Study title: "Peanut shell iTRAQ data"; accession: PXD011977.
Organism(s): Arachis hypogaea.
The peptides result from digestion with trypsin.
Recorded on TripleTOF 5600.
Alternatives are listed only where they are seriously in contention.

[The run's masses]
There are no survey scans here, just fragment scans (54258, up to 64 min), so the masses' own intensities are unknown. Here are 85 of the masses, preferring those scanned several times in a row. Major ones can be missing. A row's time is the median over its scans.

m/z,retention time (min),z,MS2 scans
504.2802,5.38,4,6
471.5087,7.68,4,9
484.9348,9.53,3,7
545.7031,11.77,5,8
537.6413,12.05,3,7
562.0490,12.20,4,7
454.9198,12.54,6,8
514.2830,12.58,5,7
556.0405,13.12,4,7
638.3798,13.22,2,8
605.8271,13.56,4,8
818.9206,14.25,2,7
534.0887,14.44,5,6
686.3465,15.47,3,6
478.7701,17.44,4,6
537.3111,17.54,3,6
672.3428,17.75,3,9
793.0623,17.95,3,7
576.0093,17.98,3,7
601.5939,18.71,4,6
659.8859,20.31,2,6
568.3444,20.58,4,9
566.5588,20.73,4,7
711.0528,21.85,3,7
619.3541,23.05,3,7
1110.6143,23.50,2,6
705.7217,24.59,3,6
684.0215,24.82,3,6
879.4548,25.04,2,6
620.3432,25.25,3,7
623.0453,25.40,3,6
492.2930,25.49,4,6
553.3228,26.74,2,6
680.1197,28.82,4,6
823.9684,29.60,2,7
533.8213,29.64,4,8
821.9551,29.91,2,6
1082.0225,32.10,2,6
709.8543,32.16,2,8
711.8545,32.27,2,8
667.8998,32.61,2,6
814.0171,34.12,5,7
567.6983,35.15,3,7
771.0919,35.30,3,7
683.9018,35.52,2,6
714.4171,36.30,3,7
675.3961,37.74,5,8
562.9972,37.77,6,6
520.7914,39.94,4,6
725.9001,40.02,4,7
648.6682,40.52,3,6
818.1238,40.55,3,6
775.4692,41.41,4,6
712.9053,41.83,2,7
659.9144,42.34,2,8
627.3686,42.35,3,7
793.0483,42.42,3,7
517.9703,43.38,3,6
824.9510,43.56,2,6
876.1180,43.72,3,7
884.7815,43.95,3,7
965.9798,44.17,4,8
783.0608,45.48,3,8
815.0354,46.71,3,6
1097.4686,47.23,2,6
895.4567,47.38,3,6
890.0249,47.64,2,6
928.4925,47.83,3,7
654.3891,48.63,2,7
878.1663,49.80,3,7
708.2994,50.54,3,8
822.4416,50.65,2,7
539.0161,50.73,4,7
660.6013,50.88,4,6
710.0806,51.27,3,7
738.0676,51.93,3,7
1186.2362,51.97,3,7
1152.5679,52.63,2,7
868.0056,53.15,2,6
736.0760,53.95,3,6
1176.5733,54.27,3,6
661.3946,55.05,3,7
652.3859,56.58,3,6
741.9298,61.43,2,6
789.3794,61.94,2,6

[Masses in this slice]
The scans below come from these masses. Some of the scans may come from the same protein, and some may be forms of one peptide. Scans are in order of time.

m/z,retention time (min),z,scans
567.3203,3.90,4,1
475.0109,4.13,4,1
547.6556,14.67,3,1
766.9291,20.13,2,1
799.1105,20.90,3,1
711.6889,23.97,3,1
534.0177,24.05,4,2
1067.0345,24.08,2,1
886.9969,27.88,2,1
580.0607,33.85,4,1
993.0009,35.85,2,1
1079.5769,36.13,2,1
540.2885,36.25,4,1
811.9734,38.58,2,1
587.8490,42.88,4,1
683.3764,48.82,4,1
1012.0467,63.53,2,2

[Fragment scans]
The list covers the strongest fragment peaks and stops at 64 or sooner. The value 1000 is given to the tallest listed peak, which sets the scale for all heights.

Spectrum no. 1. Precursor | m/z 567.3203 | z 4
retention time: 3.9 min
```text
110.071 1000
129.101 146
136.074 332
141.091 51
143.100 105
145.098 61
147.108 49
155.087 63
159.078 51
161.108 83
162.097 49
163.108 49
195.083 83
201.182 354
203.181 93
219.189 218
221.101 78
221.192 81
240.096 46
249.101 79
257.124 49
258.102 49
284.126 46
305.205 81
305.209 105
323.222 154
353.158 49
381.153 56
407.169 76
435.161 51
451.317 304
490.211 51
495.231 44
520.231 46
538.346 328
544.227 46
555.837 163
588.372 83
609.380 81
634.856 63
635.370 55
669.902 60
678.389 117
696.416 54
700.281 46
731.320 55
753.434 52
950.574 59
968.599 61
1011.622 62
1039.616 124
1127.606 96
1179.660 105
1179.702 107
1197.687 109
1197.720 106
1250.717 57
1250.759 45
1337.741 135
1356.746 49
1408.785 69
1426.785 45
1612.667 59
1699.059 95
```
Labelled peaks:
305.209 cleaved tag
451.317 y1
538.346 y2
555.837 b6++
609.380 y3
678.389 b9++
696.416 y4
753.434 y5
950.574 b4-H2O
968.599 b4
1039.616 b5
1179.702 b7-H2O
1197.720 b7
1250.717 b8-H2O
1337.741 b9-H2O
1408.785 b10-H2O
1426.785 b10
Best hit: [+304.2054]-K[+304.2054]GSSAASASASGSASK[+304.2054]
Match confidence: 99%
Could also be: n/a

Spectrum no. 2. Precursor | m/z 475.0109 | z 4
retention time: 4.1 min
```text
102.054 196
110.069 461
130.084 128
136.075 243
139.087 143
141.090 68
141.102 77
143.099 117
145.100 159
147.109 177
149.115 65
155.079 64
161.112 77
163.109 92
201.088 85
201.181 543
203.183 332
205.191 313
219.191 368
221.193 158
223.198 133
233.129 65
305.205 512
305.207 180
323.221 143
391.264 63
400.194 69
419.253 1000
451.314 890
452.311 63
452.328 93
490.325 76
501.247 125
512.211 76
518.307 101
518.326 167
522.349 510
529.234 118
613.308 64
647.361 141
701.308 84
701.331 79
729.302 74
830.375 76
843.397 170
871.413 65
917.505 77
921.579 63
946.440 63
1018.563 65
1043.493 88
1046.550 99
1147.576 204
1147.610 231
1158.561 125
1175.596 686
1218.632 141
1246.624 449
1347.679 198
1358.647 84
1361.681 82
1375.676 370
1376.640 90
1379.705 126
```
Labelled peaks:
102.054 immonium E
391.264 a1
400.194 ENR internal
419.253 b1
451.314 y1
490.325 a2
518.326 b2
522.349 y2
529.234 ENRE internal
647.361 b3
917.505 b5
1046.550 b6
1158.561 b7-NH3
1175.596 b7
1218.632 a8
1246.624 b8
1347.679 a9
1358.647 b9-NH3
1361.681 y9-H2O
1375.676 b9
1379.705 y9
Best hit: [+304.2054]-NVENREEAEAK[+304.2054]
Match confidence: 99%
Could also be: n/a

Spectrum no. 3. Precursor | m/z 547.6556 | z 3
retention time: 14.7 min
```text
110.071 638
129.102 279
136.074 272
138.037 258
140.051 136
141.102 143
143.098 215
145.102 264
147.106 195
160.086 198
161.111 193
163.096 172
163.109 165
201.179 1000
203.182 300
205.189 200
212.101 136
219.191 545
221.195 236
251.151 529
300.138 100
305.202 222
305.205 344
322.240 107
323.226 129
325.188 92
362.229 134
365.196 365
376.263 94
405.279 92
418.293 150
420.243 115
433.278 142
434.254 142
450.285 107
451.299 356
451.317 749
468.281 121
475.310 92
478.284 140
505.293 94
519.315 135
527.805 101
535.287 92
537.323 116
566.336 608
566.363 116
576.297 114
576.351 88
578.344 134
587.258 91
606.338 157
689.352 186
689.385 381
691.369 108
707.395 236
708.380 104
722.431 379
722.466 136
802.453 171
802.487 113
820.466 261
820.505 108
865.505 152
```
Labelled peaks:
110.071 immonium H
251.151 b2
365.196 b3
450.285 a4
451.317 y1
478.284 b4
566.336 y2
578.344 a6
606.338 b6
689.385 b7-H2O
707.395 b7
722.431 y4
802.453 b8-H2O
820.466 b8
Best hit: IHNIGATLVGVDK[+304.2054]
Match confidence: 99%
Could also be: n/a

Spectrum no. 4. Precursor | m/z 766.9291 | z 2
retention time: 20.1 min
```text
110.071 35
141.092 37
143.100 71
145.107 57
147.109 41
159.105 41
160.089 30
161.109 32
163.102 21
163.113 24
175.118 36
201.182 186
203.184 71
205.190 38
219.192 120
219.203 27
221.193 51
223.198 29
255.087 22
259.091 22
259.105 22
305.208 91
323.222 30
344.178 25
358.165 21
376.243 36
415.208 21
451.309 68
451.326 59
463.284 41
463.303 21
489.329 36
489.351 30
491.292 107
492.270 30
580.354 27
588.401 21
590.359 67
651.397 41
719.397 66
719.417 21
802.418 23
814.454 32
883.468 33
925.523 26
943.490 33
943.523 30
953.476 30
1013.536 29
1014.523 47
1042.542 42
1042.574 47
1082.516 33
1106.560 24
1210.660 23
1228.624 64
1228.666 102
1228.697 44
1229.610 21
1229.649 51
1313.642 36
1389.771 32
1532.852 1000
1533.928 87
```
Labelled peaks:
451.326 y1
463.303 a1
491.292 b1
580.354 y2
590.359 b2
651.397 y3
719.397 b3
814.454 y4
943.490 y5
1042.574 y6
1532.852 precursor
Best hit: [+304.2054]-WVEYAEK[+304.2054]
Match confidence: 90%
Could also be: n/a

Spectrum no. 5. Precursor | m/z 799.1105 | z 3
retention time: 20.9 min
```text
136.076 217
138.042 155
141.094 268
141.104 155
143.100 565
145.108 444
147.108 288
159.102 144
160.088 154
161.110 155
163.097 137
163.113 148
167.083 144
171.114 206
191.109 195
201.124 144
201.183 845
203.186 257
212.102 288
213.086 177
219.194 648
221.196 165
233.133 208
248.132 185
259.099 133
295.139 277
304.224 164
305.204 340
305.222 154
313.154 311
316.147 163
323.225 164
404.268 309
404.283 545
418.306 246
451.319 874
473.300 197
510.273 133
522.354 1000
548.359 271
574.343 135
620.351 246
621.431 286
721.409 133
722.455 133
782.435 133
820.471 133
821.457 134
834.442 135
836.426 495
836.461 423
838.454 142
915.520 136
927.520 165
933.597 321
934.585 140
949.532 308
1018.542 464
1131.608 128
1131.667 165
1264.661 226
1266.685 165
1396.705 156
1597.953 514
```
Labelled peaks:
295.139 TPN-H2O internal
313.154 TPN internal
404.283 b1
451.319 y1
473.300 b2-H2O
522.354 y2
620.351 b3
621.431 y3
721.409 b4
836.426 b5
949.532 b6
1018.542 b7-H2O
1131.608 b8-H2O
1131.667 y8
1264.661 b9
Best hit: [+304.2054]-VSETDLSLDPTPNTVAK[+304.2054]
Match confidence: 99%
Could also be: n/a

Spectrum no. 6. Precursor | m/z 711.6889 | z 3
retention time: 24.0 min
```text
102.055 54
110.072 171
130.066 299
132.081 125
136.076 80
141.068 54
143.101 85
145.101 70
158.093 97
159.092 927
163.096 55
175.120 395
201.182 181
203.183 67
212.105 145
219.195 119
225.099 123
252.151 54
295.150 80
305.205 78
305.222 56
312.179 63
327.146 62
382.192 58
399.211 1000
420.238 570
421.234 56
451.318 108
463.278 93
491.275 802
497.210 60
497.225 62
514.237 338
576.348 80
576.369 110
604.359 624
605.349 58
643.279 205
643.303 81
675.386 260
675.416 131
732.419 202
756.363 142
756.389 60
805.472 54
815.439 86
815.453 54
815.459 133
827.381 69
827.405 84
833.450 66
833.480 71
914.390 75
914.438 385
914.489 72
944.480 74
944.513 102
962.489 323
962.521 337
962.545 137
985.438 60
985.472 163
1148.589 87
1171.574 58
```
Labelled peaks:
102.055 immonium E
110.072 immonium H
158.093 y1-NH3
159.092 immonium W
175.120 y1
225.099 SH internal
295.150 y2-NH3
312.179 y2
399.211 y3
420.238 b1
463.278 a2
491.275 b2
497.210 y4-NH3
514.237 y4
576.369 a3
604.359 b3
643.279 y5
675.386 b4
732.419 b5
756.363 y6
805.472 a6
815.459 b6-H2O
827.405 y7
833.480 b6
914.438 y8
944.513 b7-H2O
962.521 b7
985.472 y9
1148.589 b8
Best hit: [+304.2054]-DAIAGTEWASAIEN[+0.9840]SHR
Match confidence: 99%
Could also be: n/a

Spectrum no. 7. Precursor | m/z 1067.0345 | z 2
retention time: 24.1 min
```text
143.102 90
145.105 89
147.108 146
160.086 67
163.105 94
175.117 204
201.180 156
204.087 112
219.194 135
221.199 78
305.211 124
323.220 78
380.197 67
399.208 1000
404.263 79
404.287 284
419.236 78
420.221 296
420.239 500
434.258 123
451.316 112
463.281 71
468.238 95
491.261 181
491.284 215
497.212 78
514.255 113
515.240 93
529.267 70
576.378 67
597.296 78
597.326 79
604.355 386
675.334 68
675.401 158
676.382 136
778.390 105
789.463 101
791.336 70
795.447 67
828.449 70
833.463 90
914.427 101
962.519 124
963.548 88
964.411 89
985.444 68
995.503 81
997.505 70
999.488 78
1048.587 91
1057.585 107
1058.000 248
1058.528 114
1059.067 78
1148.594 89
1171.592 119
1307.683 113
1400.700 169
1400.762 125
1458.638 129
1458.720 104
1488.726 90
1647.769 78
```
Same neutral mass as scan 6, at another charge and at about the same time. Recurring here: scan 6's b3, b4, b6, b7, b8, y1, y3 and y8.
Labelled peaks:
175.117 y1
305.211 cleaved tag
399.208 y3
420.239 b1
463.281 a2
491.284 b2
497.212 y4-NH3
604.355 b3
675.401 b4
833.463 b6
914.427 y8
962.519 b7
1058.528 precursor-NH3++
1148.594 b8
1458.638 y13
Best hit: [+304.2054]-DAIAGTEWASAIEN[+0.9840]SHR
Match confidence: 99%
Could also be: n/a

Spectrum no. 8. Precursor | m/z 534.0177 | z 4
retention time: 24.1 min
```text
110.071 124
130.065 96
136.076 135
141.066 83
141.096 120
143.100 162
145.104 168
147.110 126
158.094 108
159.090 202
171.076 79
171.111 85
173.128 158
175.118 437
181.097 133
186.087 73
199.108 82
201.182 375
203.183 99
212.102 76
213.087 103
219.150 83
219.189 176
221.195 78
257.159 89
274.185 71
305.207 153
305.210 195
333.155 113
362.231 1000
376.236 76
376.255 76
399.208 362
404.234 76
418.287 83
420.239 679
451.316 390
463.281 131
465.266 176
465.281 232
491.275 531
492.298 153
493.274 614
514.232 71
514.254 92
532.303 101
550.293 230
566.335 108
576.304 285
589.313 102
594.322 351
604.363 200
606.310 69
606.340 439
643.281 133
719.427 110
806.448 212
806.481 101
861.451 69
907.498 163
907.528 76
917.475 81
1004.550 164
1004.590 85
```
Same neutral mass as scan 6, in a different charge state and at about the same time. Recurring here: scan 6's b1, b2, b3, y1, y3, y4 and y5.
Labelled peaks:
110.071 immonium H
158.094 y1-NH3
159.090 immonium W
175.118 y1
305.210 cleaved tag
399.208 y3
420.239 b1
463.281 a2
491.275 b2
514.232 y4
604.363 b3
643.281 y5
Best hit: [+304.2054]-DAIAGTEWASAIEN[+0.9840]SHR
Match confidence: 80%
Could also be: none of these 20%

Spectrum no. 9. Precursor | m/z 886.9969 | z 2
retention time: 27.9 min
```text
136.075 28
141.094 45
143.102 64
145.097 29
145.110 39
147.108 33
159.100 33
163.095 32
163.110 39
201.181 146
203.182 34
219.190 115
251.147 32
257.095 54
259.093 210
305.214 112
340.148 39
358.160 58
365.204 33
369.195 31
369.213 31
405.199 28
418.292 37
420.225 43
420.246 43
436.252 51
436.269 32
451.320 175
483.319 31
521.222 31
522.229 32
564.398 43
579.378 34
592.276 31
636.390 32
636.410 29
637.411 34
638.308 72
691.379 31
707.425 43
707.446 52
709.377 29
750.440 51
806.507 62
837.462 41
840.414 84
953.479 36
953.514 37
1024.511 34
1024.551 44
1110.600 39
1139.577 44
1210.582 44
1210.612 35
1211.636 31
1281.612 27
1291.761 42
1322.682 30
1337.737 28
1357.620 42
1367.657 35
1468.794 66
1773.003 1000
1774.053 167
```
Labelled peaks:
305.214 cleaved tag
436.252 b1
451.320 y1
564.398 y2
638.308 b3
1322.682 b9
1337.737 y9
Best hit: [+304.2054]-MSN[+0.9840]DTLELLK[+304.2054]
Match confidence: 35%
Could also be: none of these 65%

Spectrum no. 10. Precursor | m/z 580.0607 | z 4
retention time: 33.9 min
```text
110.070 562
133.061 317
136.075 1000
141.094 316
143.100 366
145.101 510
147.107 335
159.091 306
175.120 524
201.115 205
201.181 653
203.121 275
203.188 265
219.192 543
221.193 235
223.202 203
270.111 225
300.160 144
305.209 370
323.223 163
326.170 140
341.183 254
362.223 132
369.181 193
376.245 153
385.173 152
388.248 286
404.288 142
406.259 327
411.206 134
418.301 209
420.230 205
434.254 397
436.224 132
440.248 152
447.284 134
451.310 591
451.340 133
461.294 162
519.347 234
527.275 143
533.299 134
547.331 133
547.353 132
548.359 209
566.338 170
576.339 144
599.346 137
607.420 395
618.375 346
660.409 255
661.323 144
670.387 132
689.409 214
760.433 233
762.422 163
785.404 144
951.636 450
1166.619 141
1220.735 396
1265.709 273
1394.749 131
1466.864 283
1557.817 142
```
Labelled peaks:
136.075 immonium Y
175.120 y1
305.209 cleaved tag
406.259 a1
434.254 b1
519.347 a2
527.275 y6++
547.331 b2
607.420 y2
618.375 b3
689.409 b4
1166.619 y7
1265.709 y8
1394.749 y9
1557.817 y10
Best hit: [+304.2054]-EIAAAYEVLSDEDK[+304.2054]R
Match confidence: 90%
Could also be: n/a

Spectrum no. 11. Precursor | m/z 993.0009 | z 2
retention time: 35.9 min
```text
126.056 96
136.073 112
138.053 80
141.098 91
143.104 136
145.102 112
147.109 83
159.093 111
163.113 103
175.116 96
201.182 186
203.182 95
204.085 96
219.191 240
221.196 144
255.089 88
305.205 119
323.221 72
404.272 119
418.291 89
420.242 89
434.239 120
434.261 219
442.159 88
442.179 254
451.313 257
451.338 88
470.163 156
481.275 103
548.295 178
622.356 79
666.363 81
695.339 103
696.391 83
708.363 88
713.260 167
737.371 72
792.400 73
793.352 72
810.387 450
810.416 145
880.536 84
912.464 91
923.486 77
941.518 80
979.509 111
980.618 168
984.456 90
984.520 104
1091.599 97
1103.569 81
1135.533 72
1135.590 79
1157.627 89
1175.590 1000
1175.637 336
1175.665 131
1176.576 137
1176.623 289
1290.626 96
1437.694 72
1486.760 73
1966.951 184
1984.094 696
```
Labelled peaks:
136.073 immonium Y
175.116 y1
434.261 b1
548.295 b2
737.371 y6
793.352 b4-NH3
810.387 b4
1135.533 b7
1175.590 y10
1290.626 y11
1437.694 y12
Best hit: [+304.2054]-ENFDPVEIAQAYER
Match confidence: 90%
Could also be: n/a

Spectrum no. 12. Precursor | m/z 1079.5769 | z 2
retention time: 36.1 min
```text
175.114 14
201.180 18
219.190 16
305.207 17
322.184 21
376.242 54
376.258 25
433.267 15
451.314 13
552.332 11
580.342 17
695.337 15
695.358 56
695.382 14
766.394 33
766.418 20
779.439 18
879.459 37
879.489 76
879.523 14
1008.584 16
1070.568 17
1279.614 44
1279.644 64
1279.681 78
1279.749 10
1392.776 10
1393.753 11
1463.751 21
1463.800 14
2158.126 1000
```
Labelled peaks:
322.184 y2
433.267 b2
580.342 b3
695.358 b4
766.394 b5
779.439 y7
879.489 b6
1070.568 precursor-H2O++
1279.681 y13
1392.776 y14
1463.800 y15
Best hit: [+304.2054]-AGFDALPSSSAAGSSILFR
Match confidence: 90%
Could also be: n/a

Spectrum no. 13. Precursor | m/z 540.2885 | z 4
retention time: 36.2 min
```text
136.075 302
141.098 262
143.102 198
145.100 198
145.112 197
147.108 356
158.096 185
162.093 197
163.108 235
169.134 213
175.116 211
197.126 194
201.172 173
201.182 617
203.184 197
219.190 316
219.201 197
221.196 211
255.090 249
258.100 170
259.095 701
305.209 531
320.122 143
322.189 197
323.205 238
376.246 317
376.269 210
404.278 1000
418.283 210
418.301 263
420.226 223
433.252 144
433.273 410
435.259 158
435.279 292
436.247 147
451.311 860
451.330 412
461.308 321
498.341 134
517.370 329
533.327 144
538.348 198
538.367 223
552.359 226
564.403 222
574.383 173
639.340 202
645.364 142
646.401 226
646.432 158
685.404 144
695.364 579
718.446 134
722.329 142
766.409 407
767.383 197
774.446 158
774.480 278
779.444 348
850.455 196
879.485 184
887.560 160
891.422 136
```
Same neutral mass as scan 12, at another charge and at about the same time. Shared peaks include that scan's b2, b4, b5, b6, y2 and y7.
Labelled peaks:
175.116 y1
322.189 y2
376.246 b1
433.273 b2
435.279 y3
695.364 b4
766.409 b5
779.444 y7
879.485 b6
Best hit: [+304.2054]-AGFDALPSSSAAGSSILFR
Match confidence: 99%
Could also be: n/a

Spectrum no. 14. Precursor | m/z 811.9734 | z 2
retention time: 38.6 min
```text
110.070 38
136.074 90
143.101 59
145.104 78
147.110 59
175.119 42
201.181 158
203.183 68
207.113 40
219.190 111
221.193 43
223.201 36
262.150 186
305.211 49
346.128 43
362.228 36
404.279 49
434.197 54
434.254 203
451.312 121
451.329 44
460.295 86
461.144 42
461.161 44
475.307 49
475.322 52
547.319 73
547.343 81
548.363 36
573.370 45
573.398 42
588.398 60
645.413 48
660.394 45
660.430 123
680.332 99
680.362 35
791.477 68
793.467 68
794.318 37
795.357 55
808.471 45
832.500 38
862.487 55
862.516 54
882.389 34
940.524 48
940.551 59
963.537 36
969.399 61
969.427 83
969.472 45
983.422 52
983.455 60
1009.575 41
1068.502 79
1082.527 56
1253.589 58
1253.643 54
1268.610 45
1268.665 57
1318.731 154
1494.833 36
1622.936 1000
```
Labelled peaks:
136.074 immonium Y
434.254 b1
451.312 y1
547.343 b2
660.430 b3
791.477 b4
832.500 y4
862.487 b5
963.537 y5
1009.575 b6
Best hit: [+304.2054]-ELLMAFYK[+304.2054]
Match confidence: 99%
Could also be: n/a

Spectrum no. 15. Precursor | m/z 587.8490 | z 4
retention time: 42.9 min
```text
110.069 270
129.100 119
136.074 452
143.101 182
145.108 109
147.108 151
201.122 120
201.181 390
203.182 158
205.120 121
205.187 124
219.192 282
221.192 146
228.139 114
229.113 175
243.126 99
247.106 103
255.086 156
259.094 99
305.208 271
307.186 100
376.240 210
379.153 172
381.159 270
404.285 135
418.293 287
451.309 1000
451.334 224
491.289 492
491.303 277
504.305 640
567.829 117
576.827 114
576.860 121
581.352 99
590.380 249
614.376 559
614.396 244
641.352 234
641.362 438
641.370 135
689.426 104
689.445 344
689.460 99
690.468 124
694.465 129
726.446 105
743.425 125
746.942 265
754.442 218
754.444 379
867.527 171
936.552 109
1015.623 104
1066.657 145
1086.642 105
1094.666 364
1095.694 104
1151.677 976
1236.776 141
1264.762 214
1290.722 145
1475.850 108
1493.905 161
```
Labelled peaks:
110.069 immonium H
136.074 immonium Y
451.309 y1
491.289 b6++
504.305 b2
567.829 b8-NH3++
614.376 y2
641.370 b3
689.426 b10++
743.425 y3
746.942 b11++
754.444 b4
867.527 b5
1066.657 a7
1094.666 b7
1151.677 b8
1264.762 b9
1475.850 b11-NH3
Best hit: [+304.2054]-AQHLLNLGILDIEYK[+304.2054]
Match confidence: 99%
Could also be: n/a

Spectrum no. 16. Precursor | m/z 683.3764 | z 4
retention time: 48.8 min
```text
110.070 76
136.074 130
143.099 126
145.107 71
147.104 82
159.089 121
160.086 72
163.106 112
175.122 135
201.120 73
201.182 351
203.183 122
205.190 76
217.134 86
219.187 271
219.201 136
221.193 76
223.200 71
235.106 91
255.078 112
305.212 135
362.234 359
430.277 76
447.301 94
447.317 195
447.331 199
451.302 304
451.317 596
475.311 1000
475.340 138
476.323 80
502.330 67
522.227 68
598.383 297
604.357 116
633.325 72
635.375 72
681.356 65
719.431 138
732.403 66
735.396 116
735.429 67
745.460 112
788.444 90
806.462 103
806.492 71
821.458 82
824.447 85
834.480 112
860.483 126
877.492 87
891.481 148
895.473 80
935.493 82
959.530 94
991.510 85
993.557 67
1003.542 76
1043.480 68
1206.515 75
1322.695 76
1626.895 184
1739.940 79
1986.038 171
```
Labelled peaks:
305.212 cleaved tag
362.234 b1
447.317 a2
451.317 y1
475.311 b2
598.383 y2
719.431 b4
745.460 y3
788.444 b5-H2O
806.462 b5
860.483 y4
877.492 b6
991.510 y5
1626.895 b10
1739.940 b11
1986.038 b13
Best hit: [+304.2054]-GLPFSASK[+304.2054]DDIMDFFK[+304.2054]
Match confidence: 99%
Could also be: n/a

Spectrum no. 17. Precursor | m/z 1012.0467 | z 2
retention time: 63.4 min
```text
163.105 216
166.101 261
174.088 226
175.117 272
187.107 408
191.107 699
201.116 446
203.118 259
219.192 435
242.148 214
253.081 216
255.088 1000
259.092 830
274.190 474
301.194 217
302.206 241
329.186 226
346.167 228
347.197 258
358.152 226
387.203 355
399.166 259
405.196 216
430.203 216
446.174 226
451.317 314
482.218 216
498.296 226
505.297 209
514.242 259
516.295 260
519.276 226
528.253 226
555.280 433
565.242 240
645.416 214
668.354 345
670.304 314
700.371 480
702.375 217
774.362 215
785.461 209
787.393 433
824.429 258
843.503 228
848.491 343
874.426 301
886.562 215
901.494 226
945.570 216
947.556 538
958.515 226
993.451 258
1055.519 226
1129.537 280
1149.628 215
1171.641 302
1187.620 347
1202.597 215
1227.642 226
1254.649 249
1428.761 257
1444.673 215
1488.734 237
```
Labelled peaks: none
Best hit: none found

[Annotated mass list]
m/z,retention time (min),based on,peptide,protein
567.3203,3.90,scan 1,[+304.2054]-K[+304.2054]GSSAASASASGSASK[+304.2054],Protein argonaute (A0A445E4X2)
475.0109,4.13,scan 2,[+304.2054]-NVENREEAEAK[+304.2054],J domain-containing protein (A0A444YN63)
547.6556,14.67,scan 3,IHNIGATLVGVDK[+304.2054],NADH dehydrogenase [ubiquinone] 1 alpha subcomplex subunit 12 (A0A444ZEB4)
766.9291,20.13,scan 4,[+304.2054]-WVEYAEK[+304.2054],NADH dehydrogenase [ubiquinone] 1 alpha subcomplex subunit 12 (A0A444ZEB4)
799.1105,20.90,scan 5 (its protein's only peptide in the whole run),[+304.2054]-VSETDLSLDPTPNTVAK[+304.2054],DUF4005 domain-containing protein (A0A445AZX7) (rests on one peptide)
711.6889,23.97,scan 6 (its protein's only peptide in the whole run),[+304.2054]-DAIAGTEWASAIEN[+0.9840]SHR,Heme-binding protein (A0A445A3M9) (rests on one peptide)
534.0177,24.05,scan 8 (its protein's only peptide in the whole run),[+304.2054]-DAIAGTEWASAIEN[+0.9840]SHR (uncertain),"Heme-binding protein (A0A445A3M9), if the peptide is right (rests on one peptide)"
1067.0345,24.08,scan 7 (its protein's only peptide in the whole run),[+304.2054]-DAIAGTEWASAIEN[+0.9840]SHR,Heme-binding protein (A0A445A3M9) (rests on one peptide)
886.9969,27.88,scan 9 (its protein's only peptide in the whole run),[+304.2054]-MSN[+0.9840]DTLELLK[+304.2054] (only a guess),"ATP phosphoribosyltransferase (A0A444ZC22), if the peptide is right (rests on one peptide)"
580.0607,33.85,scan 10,[+304.2054]-EIAAAYEVLSDEDK[+304.2054]R,J domain-containing protein (A0A444YN63)
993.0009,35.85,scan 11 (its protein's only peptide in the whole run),[+304.2054]-ENFDPVEIAQAYER,indole-3-glycerol-phosphate synthase (A0A445AKZ4) (rests on one peptide)
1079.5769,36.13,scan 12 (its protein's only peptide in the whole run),[+304.2054]-AGFDALPSSSAAGSSILFR,Disease resistance R13L4/SHOC-2-like LRR domain-containing protein (A0A444WV47) (rests on one peptide)
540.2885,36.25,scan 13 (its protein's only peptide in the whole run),[+304.2054]-AGFDALPSSSAAGSSILFR,Disease resistance R13L4/SHOC-2-like LRR domain-containing protein (A0A444WV47) (rests on one peptide)
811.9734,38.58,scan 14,[+304.2054]-ELLMAFYK[+304.2054],Protein argonaute (A0A445E4X2)
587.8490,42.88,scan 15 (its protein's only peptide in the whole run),[+304.2054]-AQHLLNLGILDIEYK[+304.2054],Expansin-like A2 (A0A445A7I7) (rests on one peptide)
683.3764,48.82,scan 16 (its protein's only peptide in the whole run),[+304.2054]-GLPFSASK[+304.2054]DDIMDFFK[+304.2054],RRM domain-containing protein (A0A445AN54) (rests on one peptide)
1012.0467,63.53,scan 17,unknown,-

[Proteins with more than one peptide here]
- Scans 1 and 14: 2 peptides of Protein argonaute (Ahy_A03g016983, A0A445E4X2). These scans cover residues 196-211 and 755-762 of its 962 residues.
- Scans 2 and 10: 2 peptides of J domain-containing protein (Ahy_B06g082310, A0A444YN63). These scans cover residues 405-415 and 418-432 of its 492 residues.
- Scans 3 and 4: 2 peptides of NADH dehydrogenase [ubiquinone] 1 alpha subcomplex subunit 12 (Ahy_B04g070028, A0A444ZEB4). These scans cover residues 44-56 and 75-81 of its 159 residues.